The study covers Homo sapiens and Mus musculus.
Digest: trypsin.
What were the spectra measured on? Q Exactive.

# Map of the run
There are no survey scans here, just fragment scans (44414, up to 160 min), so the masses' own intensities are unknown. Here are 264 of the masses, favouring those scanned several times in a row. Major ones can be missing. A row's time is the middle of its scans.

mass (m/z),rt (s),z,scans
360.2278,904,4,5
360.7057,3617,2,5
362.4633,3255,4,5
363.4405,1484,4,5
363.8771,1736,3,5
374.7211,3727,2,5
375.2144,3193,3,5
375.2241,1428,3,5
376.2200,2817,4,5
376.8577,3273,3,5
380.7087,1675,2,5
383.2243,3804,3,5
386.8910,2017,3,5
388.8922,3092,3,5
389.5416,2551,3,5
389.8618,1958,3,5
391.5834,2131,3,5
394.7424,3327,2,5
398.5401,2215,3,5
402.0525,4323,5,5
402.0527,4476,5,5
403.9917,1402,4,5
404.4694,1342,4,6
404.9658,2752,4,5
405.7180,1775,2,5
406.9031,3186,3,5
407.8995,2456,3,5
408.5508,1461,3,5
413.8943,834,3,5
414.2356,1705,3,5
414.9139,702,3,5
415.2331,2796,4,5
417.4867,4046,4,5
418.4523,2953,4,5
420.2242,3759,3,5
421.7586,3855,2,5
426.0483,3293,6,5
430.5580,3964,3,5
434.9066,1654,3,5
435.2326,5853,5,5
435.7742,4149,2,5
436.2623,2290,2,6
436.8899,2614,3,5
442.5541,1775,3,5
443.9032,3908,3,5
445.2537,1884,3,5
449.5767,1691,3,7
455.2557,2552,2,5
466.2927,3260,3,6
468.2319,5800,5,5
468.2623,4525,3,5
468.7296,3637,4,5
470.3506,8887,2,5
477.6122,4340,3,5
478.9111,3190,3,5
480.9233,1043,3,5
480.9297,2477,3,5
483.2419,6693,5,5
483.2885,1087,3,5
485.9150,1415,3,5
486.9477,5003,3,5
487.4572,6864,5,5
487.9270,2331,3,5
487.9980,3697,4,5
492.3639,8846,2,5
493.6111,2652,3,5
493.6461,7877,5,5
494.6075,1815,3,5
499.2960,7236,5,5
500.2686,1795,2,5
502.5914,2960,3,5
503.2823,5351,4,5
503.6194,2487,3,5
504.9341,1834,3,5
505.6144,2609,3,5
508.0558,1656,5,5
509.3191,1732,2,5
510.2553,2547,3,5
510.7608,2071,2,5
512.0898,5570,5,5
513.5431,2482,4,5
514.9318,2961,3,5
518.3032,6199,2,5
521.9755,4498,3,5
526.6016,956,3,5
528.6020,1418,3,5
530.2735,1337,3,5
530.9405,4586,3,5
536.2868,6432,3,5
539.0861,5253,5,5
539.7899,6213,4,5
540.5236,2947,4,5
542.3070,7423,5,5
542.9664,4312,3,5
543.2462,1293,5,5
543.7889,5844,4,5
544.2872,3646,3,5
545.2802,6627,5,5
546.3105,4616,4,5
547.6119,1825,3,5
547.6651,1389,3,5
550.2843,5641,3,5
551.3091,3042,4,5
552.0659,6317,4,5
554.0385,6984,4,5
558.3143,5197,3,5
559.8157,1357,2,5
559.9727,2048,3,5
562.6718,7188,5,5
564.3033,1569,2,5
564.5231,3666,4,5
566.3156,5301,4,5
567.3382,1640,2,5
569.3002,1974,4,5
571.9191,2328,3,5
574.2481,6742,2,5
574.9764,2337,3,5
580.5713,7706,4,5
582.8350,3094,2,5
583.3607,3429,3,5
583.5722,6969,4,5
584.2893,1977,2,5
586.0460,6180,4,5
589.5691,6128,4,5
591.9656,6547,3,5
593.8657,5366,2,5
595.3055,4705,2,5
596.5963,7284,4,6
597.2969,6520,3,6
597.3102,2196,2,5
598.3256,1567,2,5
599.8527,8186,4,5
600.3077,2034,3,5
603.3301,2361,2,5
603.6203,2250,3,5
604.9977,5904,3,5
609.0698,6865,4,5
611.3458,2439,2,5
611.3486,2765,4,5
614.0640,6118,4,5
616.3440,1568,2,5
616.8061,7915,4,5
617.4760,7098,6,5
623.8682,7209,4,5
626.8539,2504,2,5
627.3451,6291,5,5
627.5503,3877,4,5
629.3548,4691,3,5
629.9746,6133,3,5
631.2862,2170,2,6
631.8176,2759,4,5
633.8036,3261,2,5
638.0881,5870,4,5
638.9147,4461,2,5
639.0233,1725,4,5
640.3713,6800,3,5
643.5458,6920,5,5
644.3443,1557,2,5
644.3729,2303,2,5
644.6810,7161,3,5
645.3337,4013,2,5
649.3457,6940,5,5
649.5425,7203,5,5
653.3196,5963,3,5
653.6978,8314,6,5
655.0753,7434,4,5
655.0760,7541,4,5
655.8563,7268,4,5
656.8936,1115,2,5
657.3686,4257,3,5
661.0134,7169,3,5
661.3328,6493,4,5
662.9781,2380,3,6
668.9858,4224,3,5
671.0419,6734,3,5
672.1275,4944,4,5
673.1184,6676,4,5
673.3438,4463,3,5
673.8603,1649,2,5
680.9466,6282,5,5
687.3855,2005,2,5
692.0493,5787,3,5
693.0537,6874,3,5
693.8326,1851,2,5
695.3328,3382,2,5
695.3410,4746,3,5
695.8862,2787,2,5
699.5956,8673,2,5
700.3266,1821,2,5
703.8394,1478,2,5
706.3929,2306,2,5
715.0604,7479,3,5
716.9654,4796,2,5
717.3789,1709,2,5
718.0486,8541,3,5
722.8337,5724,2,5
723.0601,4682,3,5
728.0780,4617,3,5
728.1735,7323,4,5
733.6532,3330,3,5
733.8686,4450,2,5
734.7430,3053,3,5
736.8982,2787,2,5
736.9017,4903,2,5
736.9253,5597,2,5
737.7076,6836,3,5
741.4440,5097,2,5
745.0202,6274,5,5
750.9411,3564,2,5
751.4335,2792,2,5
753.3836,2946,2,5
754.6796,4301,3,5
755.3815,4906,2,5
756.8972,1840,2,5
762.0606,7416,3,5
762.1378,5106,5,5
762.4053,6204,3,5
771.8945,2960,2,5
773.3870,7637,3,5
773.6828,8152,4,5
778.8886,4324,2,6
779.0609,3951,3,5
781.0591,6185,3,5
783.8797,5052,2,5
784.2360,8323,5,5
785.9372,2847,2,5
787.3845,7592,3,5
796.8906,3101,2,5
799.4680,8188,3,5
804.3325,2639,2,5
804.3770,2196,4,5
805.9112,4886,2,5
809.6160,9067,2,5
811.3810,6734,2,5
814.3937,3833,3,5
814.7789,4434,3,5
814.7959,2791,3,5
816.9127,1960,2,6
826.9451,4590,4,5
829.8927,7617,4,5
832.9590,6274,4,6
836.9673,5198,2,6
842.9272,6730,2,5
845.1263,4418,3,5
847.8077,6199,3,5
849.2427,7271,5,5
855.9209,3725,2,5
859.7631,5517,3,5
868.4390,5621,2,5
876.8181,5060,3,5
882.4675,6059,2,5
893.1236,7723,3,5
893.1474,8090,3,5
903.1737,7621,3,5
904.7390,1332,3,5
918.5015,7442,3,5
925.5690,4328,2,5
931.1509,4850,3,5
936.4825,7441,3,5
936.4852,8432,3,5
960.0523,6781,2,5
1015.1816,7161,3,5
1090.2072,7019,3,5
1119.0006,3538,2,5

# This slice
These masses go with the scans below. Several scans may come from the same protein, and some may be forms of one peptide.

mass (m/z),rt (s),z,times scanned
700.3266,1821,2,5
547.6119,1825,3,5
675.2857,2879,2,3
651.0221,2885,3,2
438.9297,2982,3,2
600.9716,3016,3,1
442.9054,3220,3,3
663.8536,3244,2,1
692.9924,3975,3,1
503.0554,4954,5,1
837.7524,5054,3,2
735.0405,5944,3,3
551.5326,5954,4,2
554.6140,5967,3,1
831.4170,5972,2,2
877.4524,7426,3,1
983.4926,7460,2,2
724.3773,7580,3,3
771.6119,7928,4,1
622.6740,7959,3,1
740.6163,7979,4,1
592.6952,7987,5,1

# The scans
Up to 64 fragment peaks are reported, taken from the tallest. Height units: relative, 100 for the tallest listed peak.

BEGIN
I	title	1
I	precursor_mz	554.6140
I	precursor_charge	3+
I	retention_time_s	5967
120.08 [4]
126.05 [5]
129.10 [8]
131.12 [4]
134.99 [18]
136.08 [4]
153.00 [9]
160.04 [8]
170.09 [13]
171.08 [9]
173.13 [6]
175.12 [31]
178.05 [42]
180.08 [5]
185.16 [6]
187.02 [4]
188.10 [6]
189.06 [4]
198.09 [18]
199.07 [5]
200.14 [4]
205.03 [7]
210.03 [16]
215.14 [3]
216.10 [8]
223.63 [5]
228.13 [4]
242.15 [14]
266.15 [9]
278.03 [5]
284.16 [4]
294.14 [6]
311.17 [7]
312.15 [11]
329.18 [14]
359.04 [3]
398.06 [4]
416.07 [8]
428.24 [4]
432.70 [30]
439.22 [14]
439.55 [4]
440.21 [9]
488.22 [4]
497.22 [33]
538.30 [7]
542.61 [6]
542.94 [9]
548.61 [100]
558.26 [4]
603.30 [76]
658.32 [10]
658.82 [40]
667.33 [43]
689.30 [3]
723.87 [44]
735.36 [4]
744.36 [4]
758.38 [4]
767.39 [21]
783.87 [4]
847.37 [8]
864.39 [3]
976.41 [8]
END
Call: QSLQVIESAMERDR
Probability correct: 0.99
Peak assignments: 548.61 [parent-H2O(3+)], 603.30 [y10(2+)], 723.87 [y12(2+)], 667.33 [y11(2+)], 658.82 [y11-NH3(2+)], 497.22 [y8(2+)], 175.12 [y1], 432.70 [y7(2+)], 767.39 [y13(2+)], 198.09 [b2-H2O], 242.15 [internal LQ], 329.18 [b3], 312.15 [b3-NH3], 658.32 [y11-H2O(2+)], 440.21 [b4-NH3], 847.37 [y7-NH3], 216.10 [b2], 976.41 [y8-NH3], 311.17 [b3-H2O], 538.30 [b5-H2O], 188.10 [a2], 223.63 [y3(2+)], 199.07 [b2-NH3], 200.14 [internal QV-CO], 758.38 [y13-H2O(2+)], 735.36 [b13-H2O(2+)], 488.22 [y8-H2O(2+)], 744.36 [b13(2+)], 558.26 [y4-NH3], 228.13 [internal QV], 428.24 [y3-H2O], 689.30 [y5-NH3], 864.39 [y7]

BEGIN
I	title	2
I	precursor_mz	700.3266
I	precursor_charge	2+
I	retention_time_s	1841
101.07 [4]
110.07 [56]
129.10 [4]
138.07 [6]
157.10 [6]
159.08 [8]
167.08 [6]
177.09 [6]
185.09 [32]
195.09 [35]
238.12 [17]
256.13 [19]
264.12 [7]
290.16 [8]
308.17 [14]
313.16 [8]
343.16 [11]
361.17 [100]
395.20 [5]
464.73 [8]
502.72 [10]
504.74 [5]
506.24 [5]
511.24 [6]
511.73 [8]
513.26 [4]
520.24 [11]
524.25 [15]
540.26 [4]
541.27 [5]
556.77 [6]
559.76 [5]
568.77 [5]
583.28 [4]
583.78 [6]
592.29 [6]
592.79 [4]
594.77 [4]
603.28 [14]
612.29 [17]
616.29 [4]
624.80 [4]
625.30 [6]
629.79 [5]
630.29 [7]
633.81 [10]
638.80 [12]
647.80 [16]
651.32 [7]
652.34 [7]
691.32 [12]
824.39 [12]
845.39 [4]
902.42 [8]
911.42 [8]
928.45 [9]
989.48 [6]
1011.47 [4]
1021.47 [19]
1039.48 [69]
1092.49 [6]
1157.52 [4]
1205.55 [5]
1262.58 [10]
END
Call: HGLSEKGDSQPSAS
Probability correct: 0.99
Peak assignments: 361.17 [y4], 1039.48 [b10], 110.07 [Imm-H], 195.09 [b2], 185.09 [internal PS], 1021.47 [b10-H2O], 256.13 [internal PSA], 238.12 [internal PSA-H2O], 612.29 [b12(2+)], 647.80 [b13(2+)], 524.25 [b5], 603.28 [y12(2+)], 308.17 [b3], 638.80 [b13-H2O(2+)], 691.32 [parent-H2O(2+)], 824.39 [b8], 343.16 [y4-H2O], 520.24 [b10(2+)], 1262.58 [y13], 290.16 [b3-H2O], 511.73 [b10-NH3(2+)], 911.42 [b9], 159.08 [y2-H2O], 652.34 [b6], 264.12 [y3], 511.24 [b10-H2O(2+)], 157.10 [internal PS-CO], 177.09 [y2], 167.08 [internal PS-H2O], 1092.49 [y11], 1205.55 [y12], 395.20 [b4], 506.24 [b5-H2O], 568.77 [b11(2+)], 559.76 [b11-H2O(2+)], 101.07 [Imm-Q], 594.77 [y12-NH3(2+)]

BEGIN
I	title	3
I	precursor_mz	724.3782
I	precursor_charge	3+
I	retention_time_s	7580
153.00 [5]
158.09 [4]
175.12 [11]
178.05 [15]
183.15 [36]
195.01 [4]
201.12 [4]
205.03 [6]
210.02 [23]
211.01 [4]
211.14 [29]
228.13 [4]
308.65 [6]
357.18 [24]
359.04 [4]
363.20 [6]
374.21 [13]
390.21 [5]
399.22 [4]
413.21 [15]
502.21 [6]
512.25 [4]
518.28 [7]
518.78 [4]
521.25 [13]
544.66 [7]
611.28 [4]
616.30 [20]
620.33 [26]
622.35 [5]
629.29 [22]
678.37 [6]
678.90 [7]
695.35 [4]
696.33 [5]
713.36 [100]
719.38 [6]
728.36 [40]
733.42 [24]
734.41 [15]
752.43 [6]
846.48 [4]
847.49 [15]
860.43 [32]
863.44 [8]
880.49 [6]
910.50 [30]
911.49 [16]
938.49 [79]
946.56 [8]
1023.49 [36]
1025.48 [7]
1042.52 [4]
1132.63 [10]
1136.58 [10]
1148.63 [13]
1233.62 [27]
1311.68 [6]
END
Call: ERVEDVPIPIYFPPESQR
Probability correct: 0.99
Peak assignments: 713.36 [y6], 938.49 [b8], 728.36 [b6], 183.15 [internal PI-CO], 1023.49 [y8], 860.43 [y7], 910.50 [a8], 211.14 [internal PI], 1233.62 [y10], 357.18 [y6(2+)], 629.29 [b5], 616.30 [y5], 413.21 [b7(2+)], 374.21 [internal PIY], 1148.63 [b10], 175.12 [y1], 1136.58 [y9], 518.28 [b9(2+)], 308.65 [y5(2+)], 1311.68 [b11], 696.33 [y6-NH3], 390.21 [y3], 611.28 [b5-H2O], 695.35 [y6-H2O], 158.09 [y1-NH3], 512.25 [y8(2+)]

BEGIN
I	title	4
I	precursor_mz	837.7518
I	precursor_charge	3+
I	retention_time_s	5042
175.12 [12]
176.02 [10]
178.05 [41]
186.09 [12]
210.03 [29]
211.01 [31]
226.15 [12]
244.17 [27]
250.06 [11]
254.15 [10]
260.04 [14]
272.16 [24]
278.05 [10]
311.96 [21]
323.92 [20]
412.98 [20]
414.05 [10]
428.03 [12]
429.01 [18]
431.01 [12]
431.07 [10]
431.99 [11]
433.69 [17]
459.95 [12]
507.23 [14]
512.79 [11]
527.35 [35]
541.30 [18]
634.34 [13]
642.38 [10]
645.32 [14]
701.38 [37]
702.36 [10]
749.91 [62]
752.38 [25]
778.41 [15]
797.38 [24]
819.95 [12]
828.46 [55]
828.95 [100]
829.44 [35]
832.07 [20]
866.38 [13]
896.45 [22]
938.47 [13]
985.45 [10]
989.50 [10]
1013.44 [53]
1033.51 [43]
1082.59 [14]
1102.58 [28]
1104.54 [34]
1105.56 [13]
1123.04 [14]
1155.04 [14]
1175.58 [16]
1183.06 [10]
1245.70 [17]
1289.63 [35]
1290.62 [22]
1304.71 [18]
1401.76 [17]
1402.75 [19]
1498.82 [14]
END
Call: GNQDKDAHFPPPSKQSLLFC(+57.02)PK
Probability correct: 0.90
Peak assignments: 749.91 [y13(2+)], 1013.44 [b9], 701.38 [y12(2+)], 244.17 [y2], 832.07 [parent-NH3(3+)], 1304.71 [y11], 433.69 [b8(2+)], 1401.76 [y12], 1498.82 [y13], 507.23 [b9(2+)], 866.38 [b8], 226.15 [y2-H2O], 985.45 [a9], 1183.06 [b21(2+)]

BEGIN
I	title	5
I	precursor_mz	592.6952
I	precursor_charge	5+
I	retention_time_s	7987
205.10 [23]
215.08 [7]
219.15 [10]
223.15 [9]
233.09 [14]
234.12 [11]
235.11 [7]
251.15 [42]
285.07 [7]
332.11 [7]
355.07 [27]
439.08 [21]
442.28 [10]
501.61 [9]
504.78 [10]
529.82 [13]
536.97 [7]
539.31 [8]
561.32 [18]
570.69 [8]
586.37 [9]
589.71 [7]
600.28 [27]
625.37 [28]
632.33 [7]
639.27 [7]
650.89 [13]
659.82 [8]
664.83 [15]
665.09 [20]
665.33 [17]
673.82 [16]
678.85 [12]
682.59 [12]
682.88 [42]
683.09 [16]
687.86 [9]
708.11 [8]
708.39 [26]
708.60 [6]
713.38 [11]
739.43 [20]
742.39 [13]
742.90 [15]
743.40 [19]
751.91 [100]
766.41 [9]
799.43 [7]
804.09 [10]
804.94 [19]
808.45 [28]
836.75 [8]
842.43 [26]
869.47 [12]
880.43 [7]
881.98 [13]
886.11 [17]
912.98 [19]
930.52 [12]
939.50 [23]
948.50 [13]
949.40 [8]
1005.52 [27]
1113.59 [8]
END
Call: MTAMDNASKNASEMIDKLTLTFNRTR
Probability correct: 0.99
Peak assignments: 682.88 [y11(2+)], 625.37 [y10(2+)], 1005.52 [y17(2+)], 842.43 [y22(3+)], 939.50 [y16-H2O(2+)], 205.10 [a2], 739.43 [y12(2+)], 912.98 [y15(2+)], 804.94 [y13(2+)], 561.32 [y9(2+)], 886.11 [y23(3+)], 233.09 [b2], 742.39 [y19(3+)], 948.50 [y16(2+)], 869.47 [y14(2+)], 713.38 [y18(3+)], 504.78 [y8(2+)], 804.09 [y21(3+)], 536.97 [y13(3+)], 215.08 [b2-H2O]

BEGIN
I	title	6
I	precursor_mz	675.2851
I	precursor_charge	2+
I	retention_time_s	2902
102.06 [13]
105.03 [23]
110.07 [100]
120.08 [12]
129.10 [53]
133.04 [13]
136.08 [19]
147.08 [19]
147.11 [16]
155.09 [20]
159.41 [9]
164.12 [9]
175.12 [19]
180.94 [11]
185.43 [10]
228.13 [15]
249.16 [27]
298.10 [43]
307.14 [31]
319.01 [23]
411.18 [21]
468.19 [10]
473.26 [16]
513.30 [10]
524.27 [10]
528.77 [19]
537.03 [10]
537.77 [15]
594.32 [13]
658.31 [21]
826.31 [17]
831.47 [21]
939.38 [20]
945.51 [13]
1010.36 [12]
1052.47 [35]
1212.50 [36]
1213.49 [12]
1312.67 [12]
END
Call: HC(+57.02)LLTC(+57.02)EEC(+57.02)K
Probability correct: 0.99
Peak assignments: 110.07 [Imm-H], 129.10 [y1-H2O], 298.10 [b2], 1212.50 [y9], 1052.47 [y8], 307.14 [y2], 411.18 [b3], 939.38 [y7], 826.31 [y6], 147.11 [y1], 133.04 [Imm-C(cam)], 102.06 [Imm-E], 524.27 [b4]

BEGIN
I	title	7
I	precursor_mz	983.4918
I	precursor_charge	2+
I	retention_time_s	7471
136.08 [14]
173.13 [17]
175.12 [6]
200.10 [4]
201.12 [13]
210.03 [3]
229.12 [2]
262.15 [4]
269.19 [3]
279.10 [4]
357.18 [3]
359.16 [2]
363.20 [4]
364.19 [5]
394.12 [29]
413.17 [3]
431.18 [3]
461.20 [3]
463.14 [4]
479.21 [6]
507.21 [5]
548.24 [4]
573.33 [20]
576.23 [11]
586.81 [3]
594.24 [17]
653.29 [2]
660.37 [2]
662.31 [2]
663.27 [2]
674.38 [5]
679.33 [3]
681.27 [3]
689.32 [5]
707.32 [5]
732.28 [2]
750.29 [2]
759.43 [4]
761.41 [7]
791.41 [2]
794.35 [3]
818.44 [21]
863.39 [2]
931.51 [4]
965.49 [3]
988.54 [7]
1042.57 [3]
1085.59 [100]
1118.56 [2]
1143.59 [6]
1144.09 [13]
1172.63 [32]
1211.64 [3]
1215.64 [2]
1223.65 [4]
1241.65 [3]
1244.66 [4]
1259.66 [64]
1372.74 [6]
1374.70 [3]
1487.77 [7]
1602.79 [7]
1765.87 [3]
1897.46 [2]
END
Call: SIYDDISSPGLGSTPLTSR
Probability correct: 0.99
Peak assignments: 1085.59 [y11], 1259.66 [y13], 1172.63 [y12], 394.12 [internal YDD], 818.44 [y8], 573.33 [y5], 173.13 [a2], 594.24 [b5], 136.08 [Imm-Y], 201.12 [b2], 576.23 [b5-H2O], 1602.79 [y16], 761.41 [y7], 1487.77 [y15], 988.54 [y10], 479.21 [b4], 1372.74 [y14], 175.12 [y1], 674.38 [y6], 707.32 [b6], 507.21 [internal IYDD], 364.19 [b3], 689.32 [b6-H2O], 931.51 [y9], 262.15 [y2], 363.20 [y3], 279.10 [internal YD], 1765.87 [y17], 586.81 [y12(2+)], 679.33 [a6], 1241.65 [y13-H2O], 794.35 [b7], 461.20 [b4-H2O], 431.18 [internal DDIS], 229.12 [internal DI]

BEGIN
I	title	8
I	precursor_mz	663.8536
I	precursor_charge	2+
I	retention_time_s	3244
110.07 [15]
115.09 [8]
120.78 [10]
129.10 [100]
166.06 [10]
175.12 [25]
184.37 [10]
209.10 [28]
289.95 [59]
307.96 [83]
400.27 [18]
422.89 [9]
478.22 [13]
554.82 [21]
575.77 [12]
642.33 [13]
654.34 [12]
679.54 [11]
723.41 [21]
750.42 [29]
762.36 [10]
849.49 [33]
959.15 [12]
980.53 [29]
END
Call: SMKMVAAAKYAR
Probability correct: 0.90
Peak assignments: 849.49 [y8], 980.53 [y9], 750.42 [y7], 175.12 [y1], 554.82 [y10(2+)], 478.22 [b4]

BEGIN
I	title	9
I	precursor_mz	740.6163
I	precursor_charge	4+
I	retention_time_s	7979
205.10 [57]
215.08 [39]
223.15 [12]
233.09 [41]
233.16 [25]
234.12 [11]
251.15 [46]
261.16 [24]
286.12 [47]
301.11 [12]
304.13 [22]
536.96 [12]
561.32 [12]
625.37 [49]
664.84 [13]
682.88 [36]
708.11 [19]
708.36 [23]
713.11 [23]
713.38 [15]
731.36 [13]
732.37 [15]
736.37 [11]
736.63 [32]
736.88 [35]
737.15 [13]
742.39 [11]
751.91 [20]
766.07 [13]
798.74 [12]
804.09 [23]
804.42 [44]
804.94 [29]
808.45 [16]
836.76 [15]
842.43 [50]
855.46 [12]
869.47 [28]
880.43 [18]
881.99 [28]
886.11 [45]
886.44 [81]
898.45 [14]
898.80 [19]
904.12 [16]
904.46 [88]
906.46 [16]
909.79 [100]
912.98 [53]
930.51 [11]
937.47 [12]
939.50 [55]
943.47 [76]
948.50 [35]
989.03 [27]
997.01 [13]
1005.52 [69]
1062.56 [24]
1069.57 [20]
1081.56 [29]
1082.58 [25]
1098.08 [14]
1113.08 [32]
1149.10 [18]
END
Same neutral mass as scan 5, in a different charge state and at about the same time. Shared peaks include scan 5's y15(2+), y16(2+), y17(2+), y18(3+), y19(3+), y21(3+), y22(3+) and y23(3+).
Call: MTAMDNASKNASEMIDKLTLTFNRTR
Probability correct: 0.99
Peak assignments: 909.79 [y24(3+)], 904.46 [y15-NH3(2+)], 886.44 [y23(3+)+i], 943.47 [y25(3+)], 1005.52 [y17(2+)], 205.10 [a2], 939.50 [y16-H2O(2+)], 912.98 [y15(2+)], 842.43 [y22(3+)], 625.37 [y10(2+)], 286.12 [b3-H2O], 886.11 [y23(3+)], 804.42 [y21(3+)+i], 233.09 [b2], 215.08 [b2-H2O], 682.88 [y11(2+)], 948.50 [y16(2+)], 1113.08 [y19(2+)], 804.94 [y13(2+)], 869.47 [y14(2+)], 804.09 [y21(3+)], 304.13 [b3], 1069.57 [y18(2+)], 713.38 [y18(3+)], 997.01 [y17-NH3(2+)], 766.07 [y20(3+)], 664.84 [y23(4+)], 301.11 [internal DNA], 536.96 [y13(3+)], 561.32 [y9(2+)], 742.39 [y19(3+)]

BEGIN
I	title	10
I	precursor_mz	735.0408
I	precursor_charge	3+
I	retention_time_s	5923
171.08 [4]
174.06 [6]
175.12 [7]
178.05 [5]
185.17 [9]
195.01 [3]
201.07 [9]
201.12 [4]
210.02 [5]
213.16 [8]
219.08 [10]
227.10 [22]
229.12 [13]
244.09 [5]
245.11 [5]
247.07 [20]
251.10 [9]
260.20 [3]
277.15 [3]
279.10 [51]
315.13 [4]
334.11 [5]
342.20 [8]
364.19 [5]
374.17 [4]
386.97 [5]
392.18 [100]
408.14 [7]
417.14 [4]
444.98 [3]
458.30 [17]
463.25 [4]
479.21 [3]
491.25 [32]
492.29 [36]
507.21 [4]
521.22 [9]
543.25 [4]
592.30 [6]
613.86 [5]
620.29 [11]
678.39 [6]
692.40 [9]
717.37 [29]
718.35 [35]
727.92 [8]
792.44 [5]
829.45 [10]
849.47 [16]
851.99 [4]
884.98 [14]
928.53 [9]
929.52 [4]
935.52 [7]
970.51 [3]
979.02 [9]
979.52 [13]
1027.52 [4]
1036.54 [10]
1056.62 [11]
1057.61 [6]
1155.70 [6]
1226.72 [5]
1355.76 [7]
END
Call: MDSTANEVEAVKVHSFPTLK
Probability correct: 0.99
Peak assignments: 247.07 [b2], 458.30 [y4], 849.47 [y15(2+)], 884.98 [y16(2+)], 979.52 [y18(2+)+i], 1056.62 [y9], 829.45 [y7], 219.08 [a2], 1036.54 [y19(2+)], 928.53 [y8], 979.02 [y18(2+)], 692.40 [y6], 727.92 [y13(2+)], 1355.76 [y12], 935.52 [y17(2+)], 678.39 [y12(2+)], 1155.70 [y10], 613.86 [y11(2+)], 792.44 [y14(2+)], 334.11 [b3], 1226.72 [y11], 1027.52 [y19-H2O(2+)], 315.13 [internal ANE], 374.17 [internal STAN], 417.14 [b4-H2O], 260.20 [y2], 970.51 [y18-NH3(2+)]

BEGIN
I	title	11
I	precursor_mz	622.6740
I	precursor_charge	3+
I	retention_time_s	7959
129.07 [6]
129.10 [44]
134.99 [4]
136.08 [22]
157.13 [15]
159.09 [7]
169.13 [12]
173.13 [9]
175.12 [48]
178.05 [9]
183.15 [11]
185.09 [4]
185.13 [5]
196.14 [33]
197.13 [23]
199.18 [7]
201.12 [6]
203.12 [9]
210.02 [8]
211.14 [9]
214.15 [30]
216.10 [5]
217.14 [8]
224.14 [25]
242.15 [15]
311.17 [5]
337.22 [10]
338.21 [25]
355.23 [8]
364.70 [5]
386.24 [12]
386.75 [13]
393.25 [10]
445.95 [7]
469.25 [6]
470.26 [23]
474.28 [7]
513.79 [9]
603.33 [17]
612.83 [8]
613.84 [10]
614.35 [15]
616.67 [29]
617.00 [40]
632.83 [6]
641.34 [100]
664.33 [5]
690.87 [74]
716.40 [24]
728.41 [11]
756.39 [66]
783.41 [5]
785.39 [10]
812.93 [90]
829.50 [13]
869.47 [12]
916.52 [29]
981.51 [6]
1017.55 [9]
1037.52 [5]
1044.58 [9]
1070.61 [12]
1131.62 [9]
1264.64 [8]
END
Call: QLLMVGGLDRYFQVAR
Probability correct: 0.99
Peak assignments: 641.34 [y11(2+)], 812.93 [y14(2+)], 690.87 [y12(2+)], 756.39 [y13(2+)], 175.12 [y1], 617.00 [parent-H2O(3+)+i], 214.15 [a2], 616.67 [parent-H2O(3+)], 338.21 [b3-NH3], 224.14 [b2-H2O], 470.26 [y7(2+)], 136.08 [Imm-Y], 603.33 [y5-NH3], 242.15 [b2], 869.47 [y15(2+)], 337.22 [b3-H2O], 355.23 [b3], 612.83 [y10(2+)], 1264.64 [y11-NH3], 469.25 [b4-NH3], 632.83 [y11-NH3(2+)], 783.41 [y6], 1037.52 [y8-NH3]

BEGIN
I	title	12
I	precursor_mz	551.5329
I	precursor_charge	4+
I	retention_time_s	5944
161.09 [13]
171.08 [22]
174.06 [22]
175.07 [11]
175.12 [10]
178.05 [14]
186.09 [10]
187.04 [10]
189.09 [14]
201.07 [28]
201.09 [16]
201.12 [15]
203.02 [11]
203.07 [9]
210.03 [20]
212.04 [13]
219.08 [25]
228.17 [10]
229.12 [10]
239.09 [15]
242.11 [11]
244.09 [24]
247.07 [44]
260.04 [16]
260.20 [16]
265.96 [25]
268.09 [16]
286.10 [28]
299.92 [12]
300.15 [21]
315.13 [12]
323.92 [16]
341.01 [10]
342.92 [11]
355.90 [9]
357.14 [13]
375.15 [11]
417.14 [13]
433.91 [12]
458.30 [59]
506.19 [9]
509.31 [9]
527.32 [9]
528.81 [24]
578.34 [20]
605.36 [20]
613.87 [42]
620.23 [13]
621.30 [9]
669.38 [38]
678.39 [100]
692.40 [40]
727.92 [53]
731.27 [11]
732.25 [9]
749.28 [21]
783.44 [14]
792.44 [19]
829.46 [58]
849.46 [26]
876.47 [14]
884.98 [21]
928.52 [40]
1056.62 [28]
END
The same neutral mass as scan 10, in a different charge state and at about the same time. The peaks in common include that scan's y8, y9, y11(2+), y12(2+), y13(2+), y14(2+), y15(2+) and y16(2+).
Call: MDSTANEVEAVKVHSFPTLK
Probability correct: 0.99
Peak assignments: 678.39 [y12(2+)], 458.30 [y4], 829.46 [y7], 727.92 [y13(2+)], 247.07 [b2], 613.87 [y11(2+)], 692.40 [y6], 928.52 [y8], 669.38 [y12-H2O(2+)], 1056.62 [y9], 849.46 [y15(2+)], 219.08 [a2], 528.81 [y9(2+)], 244.09 [internal NE], 171.08 [internal ST-H2O], 884.98 [y16(2+)], 749.28 [b7], 300.15 [internal VEA], 578.34 [y10(2+)], 605.36 [y5], 792.44 [y14(2+)], 201.09 [internal EA], 260.20 [y2], 201.12 [internal EV-CO], 783.44 [y14-H2O(2+)], 189.09 [internal ST], 876.47 [y16-NH3(2+)], 417.14 [b4-H2O], 161.09 [internal ST-CO], 620.23 [b6], 315.13 [internal ANE], 731.27 [b7-H2O], 175.07 [internal DS-CO], 229.12 [internal EV], 186.09 [internal AN], 228.17 [internal VK], 506.19 [b5], 732.25 [b7-NH3], 203.07 [internal DS]

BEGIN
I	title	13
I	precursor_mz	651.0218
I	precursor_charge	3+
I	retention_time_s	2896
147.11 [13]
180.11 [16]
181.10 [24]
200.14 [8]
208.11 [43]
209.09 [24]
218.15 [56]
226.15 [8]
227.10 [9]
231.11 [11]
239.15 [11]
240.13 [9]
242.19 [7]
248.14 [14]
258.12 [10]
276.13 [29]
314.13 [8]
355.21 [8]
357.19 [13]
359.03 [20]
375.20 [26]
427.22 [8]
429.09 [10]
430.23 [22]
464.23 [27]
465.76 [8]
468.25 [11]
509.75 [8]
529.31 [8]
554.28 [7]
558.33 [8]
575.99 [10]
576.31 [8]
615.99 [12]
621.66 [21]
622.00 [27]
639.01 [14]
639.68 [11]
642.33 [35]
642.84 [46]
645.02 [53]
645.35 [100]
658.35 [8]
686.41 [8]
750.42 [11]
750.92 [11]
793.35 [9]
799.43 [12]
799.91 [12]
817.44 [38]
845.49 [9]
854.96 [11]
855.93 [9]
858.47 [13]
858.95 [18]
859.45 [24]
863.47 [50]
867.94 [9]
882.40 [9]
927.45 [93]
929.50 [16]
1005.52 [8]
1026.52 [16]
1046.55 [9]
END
Call: QPPESLKLEAGDKKPDAK
Probability correct: 0.99
Peak assignments: 645.35 [parent-NH3(3+)], 218.15 [y2], 645.02 [parent-H2O(3+)], 863.47 [y16(2+)], 208.11 [b2-H2O], 209.09 [b2-NH3], 859.45 [b16-NH3(2+)+i], 430.23 [y4], 858.95 [b16-NH3(2+)], 929.50 [y9], 858.47 [y8], 147.11 [y1], 750.92 [y14(2+)+i], 750.42 [y14(2+)], 854.96 [y16-NH3(2+)], 575.99 [y16(3+)], 558.33 [y5], 200.14 [y2-H2O], 314.13 [internal PES], 1005.52 [b9-NH3], 427.22 [internal PESL], 686.41 [y6]

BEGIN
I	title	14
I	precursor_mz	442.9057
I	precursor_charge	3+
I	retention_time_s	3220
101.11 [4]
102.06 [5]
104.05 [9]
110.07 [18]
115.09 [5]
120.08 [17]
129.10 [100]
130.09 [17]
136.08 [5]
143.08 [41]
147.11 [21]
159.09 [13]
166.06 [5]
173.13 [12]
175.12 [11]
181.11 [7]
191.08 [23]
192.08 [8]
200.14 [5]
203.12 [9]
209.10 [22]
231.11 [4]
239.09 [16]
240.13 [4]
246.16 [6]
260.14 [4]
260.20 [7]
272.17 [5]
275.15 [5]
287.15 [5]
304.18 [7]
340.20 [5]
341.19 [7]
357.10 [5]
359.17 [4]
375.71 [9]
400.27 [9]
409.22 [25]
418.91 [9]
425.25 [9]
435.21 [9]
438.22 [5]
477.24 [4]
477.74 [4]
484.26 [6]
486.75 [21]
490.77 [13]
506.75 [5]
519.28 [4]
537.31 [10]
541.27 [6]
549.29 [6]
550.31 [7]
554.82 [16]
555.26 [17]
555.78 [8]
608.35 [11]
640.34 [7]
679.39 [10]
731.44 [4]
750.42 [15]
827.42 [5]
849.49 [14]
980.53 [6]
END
Same neutral mass as scan 8, at another charge and at about the same time. Recurring here: scan 8's y1, y7, y8, y9 and y10(2+).
Call: SMKMVAAAKYAR
Probability correct: 0.99
Peak assignments: 409.22 [y3], 191.08 [a2], 554.82 [y10(2+)], 750.42 [y7], 849.49 [y8], 490.77 [y9(2+)], 175.12 [y1], 608.35 [y5], 537.31 [y4], 679.39 [y6], 425.25 [y8(2+)], 375.71 [y7(2+)], 104.05 [Imm-M], 980.53 [y9], 246.16 [y2], 136.08 [Imm-Y], 340.20 [y6(2+)], 101.11 [Imm-K]

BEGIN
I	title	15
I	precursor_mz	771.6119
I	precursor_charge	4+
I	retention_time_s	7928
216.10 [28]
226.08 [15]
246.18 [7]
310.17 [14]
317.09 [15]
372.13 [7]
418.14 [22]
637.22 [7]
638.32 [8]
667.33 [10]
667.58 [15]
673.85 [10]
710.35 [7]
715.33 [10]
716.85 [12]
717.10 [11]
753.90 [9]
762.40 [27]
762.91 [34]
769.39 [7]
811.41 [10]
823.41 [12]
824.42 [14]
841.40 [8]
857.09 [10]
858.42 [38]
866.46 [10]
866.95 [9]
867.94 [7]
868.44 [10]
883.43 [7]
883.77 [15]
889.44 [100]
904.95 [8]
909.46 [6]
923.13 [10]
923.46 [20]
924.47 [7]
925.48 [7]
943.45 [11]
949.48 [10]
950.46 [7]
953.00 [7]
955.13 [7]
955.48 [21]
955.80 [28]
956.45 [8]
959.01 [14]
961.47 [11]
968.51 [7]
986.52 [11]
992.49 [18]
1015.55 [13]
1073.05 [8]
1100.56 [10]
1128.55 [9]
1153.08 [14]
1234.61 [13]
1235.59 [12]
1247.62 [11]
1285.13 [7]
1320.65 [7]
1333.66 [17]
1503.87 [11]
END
Call: (+42.01)-C(+57.02)NTPTYC(+57.02)DLGKAAKDVFNKGYGFGMVK
Probability correct: 0.90
Peak assignments: 889.44 [y24(3+)], 858.42 [y8], 216.10 [internal NT], 418.14 [b3], 923.46 [y25(3+)+i], 1333.66 [y24(2+)], 317.09 [b2], 667.58 [y24(4+)+i], 1153.08 [y21(2+)], 959.01 [y18(2+)], 1015.55 [y19(2+)], 1234.61 [y22(2+)], 823.41 [y22(3+)], 1247.62 [y11], 986.52 [y9], 673.85 [y12(2+)], 1100.56 [y10], 667.33 [y24(4+)], 866.46 [y16(2+)], 857.09 [y23(3+)], 923.13 [y25(3+)], 1073.05 [y20(2+)], 841.40 [y8-NH3], 1285.13 [y23(2+)], 246.18 [y2], 637.22 [internal PTYC(+57.02)D]

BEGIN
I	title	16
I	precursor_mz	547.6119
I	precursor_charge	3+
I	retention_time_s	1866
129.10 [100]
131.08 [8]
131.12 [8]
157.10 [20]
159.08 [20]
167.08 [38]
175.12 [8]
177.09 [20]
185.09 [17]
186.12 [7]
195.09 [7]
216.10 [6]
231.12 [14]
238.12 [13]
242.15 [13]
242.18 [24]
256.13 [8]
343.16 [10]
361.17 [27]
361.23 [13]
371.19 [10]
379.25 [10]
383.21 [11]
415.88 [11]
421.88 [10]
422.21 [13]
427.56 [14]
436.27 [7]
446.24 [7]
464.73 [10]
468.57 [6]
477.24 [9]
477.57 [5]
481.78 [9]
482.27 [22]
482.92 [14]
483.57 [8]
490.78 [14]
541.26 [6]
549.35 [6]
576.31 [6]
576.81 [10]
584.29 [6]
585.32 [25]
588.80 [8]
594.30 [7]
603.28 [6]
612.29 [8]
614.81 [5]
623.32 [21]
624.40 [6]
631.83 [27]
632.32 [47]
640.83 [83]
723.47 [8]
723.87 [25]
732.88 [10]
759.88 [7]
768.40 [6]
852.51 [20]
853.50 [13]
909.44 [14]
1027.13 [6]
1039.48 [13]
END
Relative to scan 2, the neutral mass is about 241.18 Da heavier. The peaks in common include that scan's y2, y4 and y12(2+). Moved by the same mass, divided by the ion's charge: scan 2's b2 to 436.27 (b4 here), b3 to 549.35 (b5 here), b10(2+) to 640.83 (b12(2+) here), b12(2+) to 732.88 (b14(2+) here), b13(2+) to 768.40 (b15(2+) here).
Call: IKHGLSEKGDSQPSAS
Probability correct: 0.99
Peak assignments: 640.83 [b12(2+)], 632.32 [b12-NH3(2+)], 361.17 [y4], 631.83 [b12-H2O(2+)], 723.87 [b14-H2O(2+)], 242.18 [b2], 159.08 [y2-H2O], 177.09 [y2], 238.12 [internal PSA-H2O], 361.23 [b3-H2O], 383.21 [b7(2+)], 732.88 [b14(2+)], 576.81 [b11(2+)], 379.25 [b3], 343.16 [y4-H2O], 256.13 [internal PSA], 436.27 [b4], 759.88 [b15-NH3(2+)], 603.28 [y12(2+)], 768.40 [b15(2+)], 549.35 [b5]

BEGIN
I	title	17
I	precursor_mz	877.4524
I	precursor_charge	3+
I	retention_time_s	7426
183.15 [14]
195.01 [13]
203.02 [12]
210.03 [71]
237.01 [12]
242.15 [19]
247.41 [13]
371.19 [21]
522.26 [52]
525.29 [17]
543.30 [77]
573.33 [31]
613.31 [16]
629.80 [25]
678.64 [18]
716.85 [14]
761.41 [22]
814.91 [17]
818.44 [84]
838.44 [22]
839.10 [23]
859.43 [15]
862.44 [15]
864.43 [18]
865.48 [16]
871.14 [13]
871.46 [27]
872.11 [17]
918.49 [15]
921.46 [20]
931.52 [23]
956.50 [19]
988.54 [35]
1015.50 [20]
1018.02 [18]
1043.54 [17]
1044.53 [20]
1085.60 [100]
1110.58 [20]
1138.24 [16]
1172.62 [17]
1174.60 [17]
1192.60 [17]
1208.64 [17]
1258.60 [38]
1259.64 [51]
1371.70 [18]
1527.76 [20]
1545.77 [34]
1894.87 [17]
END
Relative to scan 7, this peptide measures about 664.37 Da heavier. Recurring here: that scan's y5, y7, y8, y9, y10, y11, y12 and y13. Shifted by that mass: scan 7's b2 to 865.48 (b9 here), b5 to 1258.60 (b12 here), b6 to 1371.70 (b13 here).
Call: SGAPPVRSIYDDISSPGLGSTPLTSR
Probability correct: 0.90
Peak assignments: 1085.60 [y11], 818.44 [y8], 543.30 [y11(2+)], 1259.64 [y13], 1258.60 [b12], 988.54 [y10], 1545.77 [b15], 573.33 [y5], 871.46 [parent-H2O(3+)], 629.80 [b12(2+)], 931.52 [y9], 761.41 [y7], 1527.76 [b15-H2O], 1371.70 [b13], 1172.62 [y12], 865.48 [b9]

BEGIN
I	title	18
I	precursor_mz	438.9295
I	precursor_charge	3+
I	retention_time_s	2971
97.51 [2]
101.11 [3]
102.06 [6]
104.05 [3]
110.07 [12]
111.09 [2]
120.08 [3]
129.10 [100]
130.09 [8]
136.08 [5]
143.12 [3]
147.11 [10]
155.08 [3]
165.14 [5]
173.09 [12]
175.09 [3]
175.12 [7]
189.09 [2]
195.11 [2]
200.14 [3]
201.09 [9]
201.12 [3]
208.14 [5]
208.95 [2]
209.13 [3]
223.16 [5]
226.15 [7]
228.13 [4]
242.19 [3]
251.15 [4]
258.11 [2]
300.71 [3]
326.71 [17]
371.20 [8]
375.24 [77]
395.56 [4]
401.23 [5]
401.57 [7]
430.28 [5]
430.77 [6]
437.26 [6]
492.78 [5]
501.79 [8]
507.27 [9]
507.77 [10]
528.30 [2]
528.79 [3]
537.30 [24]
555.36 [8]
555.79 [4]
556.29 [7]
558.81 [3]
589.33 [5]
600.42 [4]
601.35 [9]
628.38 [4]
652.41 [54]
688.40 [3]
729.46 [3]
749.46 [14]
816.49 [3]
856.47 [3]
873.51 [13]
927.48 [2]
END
Call: LKAEGSEIRLAK
Probability correct: 0.99
Peak assignments: 129.10 [y1-H2O], 537.30 [y10(2+)], 873.51 [y8], 147.11 [y1], 601.35 [y11(2+)], 501.79 [y9(2+)], 130.09 [y1-NH3], 401.57 [y11(3+)+i], 102.06 [Imm-E], 437.26 [y8(2+)], 492.78 [b9(2+)], 401.23 [y11(3+)], 600.42 [y5], 242.19 [b2], 300.71 [y5(2+)], 201.12 [y2-NH3], 528.79 [y10-NH3(2+)], 101.11 [Imm-K], 816.49 [y7], 729.46 [y6], 200.14 [y2-H2O], 528.30 [y10-H2O(2+)]

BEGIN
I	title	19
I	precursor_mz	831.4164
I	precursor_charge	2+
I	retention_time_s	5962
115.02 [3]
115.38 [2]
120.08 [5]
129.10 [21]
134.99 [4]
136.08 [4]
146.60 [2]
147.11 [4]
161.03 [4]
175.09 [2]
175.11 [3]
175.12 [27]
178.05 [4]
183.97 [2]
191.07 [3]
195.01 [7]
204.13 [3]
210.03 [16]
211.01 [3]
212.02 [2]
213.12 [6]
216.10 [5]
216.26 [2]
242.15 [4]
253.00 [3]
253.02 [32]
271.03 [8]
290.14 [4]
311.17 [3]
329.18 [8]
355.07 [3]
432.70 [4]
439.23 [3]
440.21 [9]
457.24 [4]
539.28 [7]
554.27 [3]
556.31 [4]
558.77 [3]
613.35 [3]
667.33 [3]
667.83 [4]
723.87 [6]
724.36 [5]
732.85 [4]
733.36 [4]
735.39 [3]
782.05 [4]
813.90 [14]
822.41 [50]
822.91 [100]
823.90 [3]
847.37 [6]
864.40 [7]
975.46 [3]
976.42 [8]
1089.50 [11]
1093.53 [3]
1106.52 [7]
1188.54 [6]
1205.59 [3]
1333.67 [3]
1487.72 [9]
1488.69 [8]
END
The same neutral mass as scan 1, at another charge and at about the same time. Shared peaks include that scan's b2, b3, y1, y7, y7(2+), y11(2+) and y12(2+).
Call: QSLQVIESAMERDR
Probability correct: 0.99
Peak assignments: 822.91 [parent-NH3(2+)], 822.41 [parent-H2O(2+)], 175.12 [y1], 1089.50 [y9-NH3], 440.21 [b4-NH3], 1487.72 [b13], 976.42 [y8-NH3], 329.18 [b3], 864.40 [y7], 1106.52 [y9], 539.28 [b5-NH3], 723.87 [y12(2+)], 847.37 [y7-NH3], 216.10 [b2], 290.14 [y2], 242.15 [internal LQ], 457.24 [b4], 432.70 [y7(2+)], 667.83 [y11(2+)+i], 556.31 [b5], 1205.59 [y10], 1333.67 [y11], 311.17 [b3-H2O], 667.33 [y11(2+)], 439.23 [b4-H2O]

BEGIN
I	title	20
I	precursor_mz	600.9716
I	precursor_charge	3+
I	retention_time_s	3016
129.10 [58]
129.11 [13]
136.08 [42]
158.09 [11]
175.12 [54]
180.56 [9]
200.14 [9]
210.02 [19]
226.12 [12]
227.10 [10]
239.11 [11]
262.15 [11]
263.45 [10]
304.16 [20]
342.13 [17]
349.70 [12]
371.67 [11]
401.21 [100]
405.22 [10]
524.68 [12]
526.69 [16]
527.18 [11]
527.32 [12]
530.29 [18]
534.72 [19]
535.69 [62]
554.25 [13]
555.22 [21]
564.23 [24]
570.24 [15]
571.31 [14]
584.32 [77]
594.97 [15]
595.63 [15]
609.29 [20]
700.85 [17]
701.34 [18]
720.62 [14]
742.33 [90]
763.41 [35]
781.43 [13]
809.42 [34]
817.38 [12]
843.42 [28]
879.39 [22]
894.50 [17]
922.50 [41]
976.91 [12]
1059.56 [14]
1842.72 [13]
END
Call: LARQDPQLHPEDPER
Probability correct: 0.99
Peak assignments: 401.21 [y3], 742.33 [y6], 584.32 [b5], 175.12 [y1], 922.50 [b8], 809.42 [b7], 879.39 [y7], 304.16 [y2], 609.29 [y10(2+)], 701.34 [b12(2+)+i], 530.29 [b9(2+)], 700.85 [b12(2+)], 342.13 [internal PED], 594.97 [parent-H2O(3+)], 1059.56 [b9], 781.43 [a7], 226.12 [internal PQ], 371.67 [y6(2+)], 158.09 [y1-NH3], 227.10 [internal PE], 405.22 [b7(2+)]

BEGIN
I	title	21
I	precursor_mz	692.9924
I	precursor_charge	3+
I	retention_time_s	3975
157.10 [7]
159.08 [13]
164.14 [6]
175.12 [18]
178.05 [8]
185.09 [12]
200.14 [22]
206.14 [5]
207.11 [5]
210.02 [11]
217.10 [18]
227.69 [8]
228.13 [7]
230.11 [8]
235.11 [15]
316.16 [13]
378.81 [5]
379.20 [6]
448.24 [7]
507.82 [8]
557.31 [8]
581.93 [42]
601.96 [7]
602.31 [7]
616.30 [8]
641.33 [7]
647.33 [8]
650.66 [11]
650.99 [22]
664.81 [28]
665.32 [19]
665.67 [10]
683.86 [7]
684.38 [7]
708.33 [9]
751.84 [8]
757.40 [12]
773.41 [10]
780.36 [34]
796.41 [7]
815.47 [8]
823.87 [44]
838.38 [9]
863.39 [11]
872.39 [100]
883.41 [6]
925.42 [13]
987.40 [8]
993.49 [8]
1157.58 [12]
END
Call: FSVPSGSSPGSQSDAEPRER
Probability correct: 0.99
Peak assignments: 872.39 [y17(2+)], 823.87 [y16(2+)], 581.93 [y17(3+)], 780.36 [y15(2+)], 664.81 [y12(2+)], 217.10 [b2-H2O], 175.12 [y1], 235.11 [b2], 316.16 [b3-H2O], 757.40 [y6], 185.09 [internal PS], 863.39 [y17-H2O(2+)], 708.33 [y13(2+)], 557.31 [y4], 751.84 [y14(2+)], 157.10 [internal PS-CO], 379.20 [y6(2+)], 207.11 [a2]

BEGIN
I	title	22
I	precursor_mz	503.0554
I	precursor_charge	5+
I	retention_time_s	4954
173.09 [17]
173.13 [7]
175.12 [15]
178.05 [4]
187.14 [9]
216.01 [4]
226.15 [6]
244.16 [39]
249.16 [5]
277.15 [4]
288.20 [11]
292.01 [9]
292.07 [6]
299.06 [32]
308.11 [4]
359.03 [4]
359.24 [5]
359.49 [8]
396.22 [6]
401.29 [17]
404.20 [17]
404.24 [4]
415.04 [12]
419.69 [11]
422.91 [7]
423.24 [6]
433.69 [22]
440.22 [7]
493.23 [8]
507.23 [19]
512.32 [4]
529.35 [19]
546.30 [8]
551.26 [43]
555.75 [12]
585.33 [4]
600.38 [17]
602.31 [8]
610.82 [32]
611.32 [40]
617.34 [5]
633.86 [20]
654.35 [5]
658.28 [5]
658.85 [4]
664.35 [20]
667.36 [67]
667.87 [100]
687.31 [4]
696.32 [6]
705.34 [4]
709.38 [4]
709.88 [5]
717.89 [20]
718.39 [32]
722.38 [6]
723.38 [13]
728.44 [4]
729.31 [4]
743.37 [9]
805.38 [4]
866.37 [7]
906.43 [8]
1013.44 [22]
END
Same neutral mass as scan 4, in a different charge state. The peaks in common include that scan's b8, b8(2+), b9, b9(2+) and y2.
Call: GNQDKDAHFPPPSKQSLLFC(+57.02)PK
Probability correct: 0.90
Peak assignments: 551.26 [y4], 244.16 [y2], 433.69 [b8(2+)], 1013.44 [b9], 664.35 [y5], 507.23 [b9(2+)], 404.20 [y3], 555.75 [b10(2+)], 866.37 [b8], 696.32 [b13(2+)], 226.15 [y2-H2O], 658.28 [b6], 687.31 [b13-H2O(2+)], 729.31 [b7]
Looks chimeric with: ATIERDGYAQILR [z=3] - 173.09 [b2], 175.12 [y1], 288.20 [y2], 401.29 [y3], 529.35 [y4], 600.38 [y5], 743.37 [b7], 906.43 [b8]

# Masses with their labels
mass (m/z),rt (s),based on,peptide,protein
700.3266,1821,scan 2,HGLSEKGDSQPSAS,OCIAD2
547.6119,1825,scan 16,IKHGLSEKGDSQPSAS,OCIAD2
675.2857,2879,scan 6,HC(+57.02)LLTC(+57.02)EEC(+57.02)K,OCIAD2
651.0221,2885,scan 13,QPPESLKLEAGDKKPDAK,NDUFS3
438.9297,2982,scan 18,LKAEGSEIRLAK,P4HB
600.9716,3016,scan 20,LARQDPQLHPEDPER,MRPL28
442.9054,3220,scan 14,SMKMVAAAKYAR,ATP5F1C
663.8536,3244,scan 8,SMKMVAAAKYAR,ATP5F1C
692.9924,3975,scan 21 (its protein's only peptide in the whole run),FSVPSGSSPGSQSDAEPRER,CEP192 (rests on one peptide)
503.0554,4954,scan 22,GNQDKDAHFPPPSKQSLLFC(+57.02)PK,OCIAD2
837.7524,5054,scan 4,GNQDKDAHFPPPSKQSLLFC(+57.02)PK,OCIAD2
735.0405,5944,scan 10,MDSTANEVEAVKVHSFPTLK,P4HB
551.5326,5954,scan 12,MDSTANEVEAVKVHSFPTLK,P4HB
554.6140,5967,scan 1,QSLQVIESAMERDR,CLPP
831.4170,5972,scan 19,QSLQVIESAMERDR,CLPP
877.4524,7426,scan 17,SGAPPVRSIYDDISSPGLGSTPLTSR,NUP35
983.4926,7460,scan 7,SIYDDISSPGLGSTPLTSR,NUP35
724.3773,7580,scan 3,ERVEDVPIPIYFPPESQR,MRPL28
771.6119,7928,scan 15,(+42.01)-C(+57.02)NTPTYC(+57.02)DLGKAAKDVFNKGYGFGMVK,VDAC3
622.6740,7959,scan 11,QLLMVGGLDRYFQVAR,DARS2
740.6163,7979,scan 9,MTAMDNASKNASEMIDKLTLTFNRTR,ATP5F1C
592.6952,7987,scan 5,MTAMDNASKNASEMIDKLTLTFNRTR,ATP5F1C

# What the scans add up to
- Scans 2, 4, 6, 16 and 22: 4 peptides of OCIA domain-containing protein 2 (OCIAD2, Q56VL3). These scans cover residues 8-29 and 129-154 of its 154 residues.
- Scans 3 and 20: 2 peptides of Large ribosomal subunit protein bL28m (MRPL28, Q13084). These scans cover residues 60-77 and 169-183 of its 256 residues.
- Scans 5, 8, 9 and 14: 2 peptides of ATP synthase F(1) complex subunit gamma, mitochondrial (ATP5F1C, P36542). These scans cover residues 47-58 and 254-279 of its 298 residues.
- Scans 7 and 17: 2 peptides of Nucleoporin NUP35 (NUP35, Q8NFH5). These scans cover residues 86-111 of its 326 residues.
- Scans 10, 12 and 18: 2 peptides of Protein disulfide-isomerase (P4HB, P07237). These scans cover residues 70-81 and 425-444 of its 508 residues.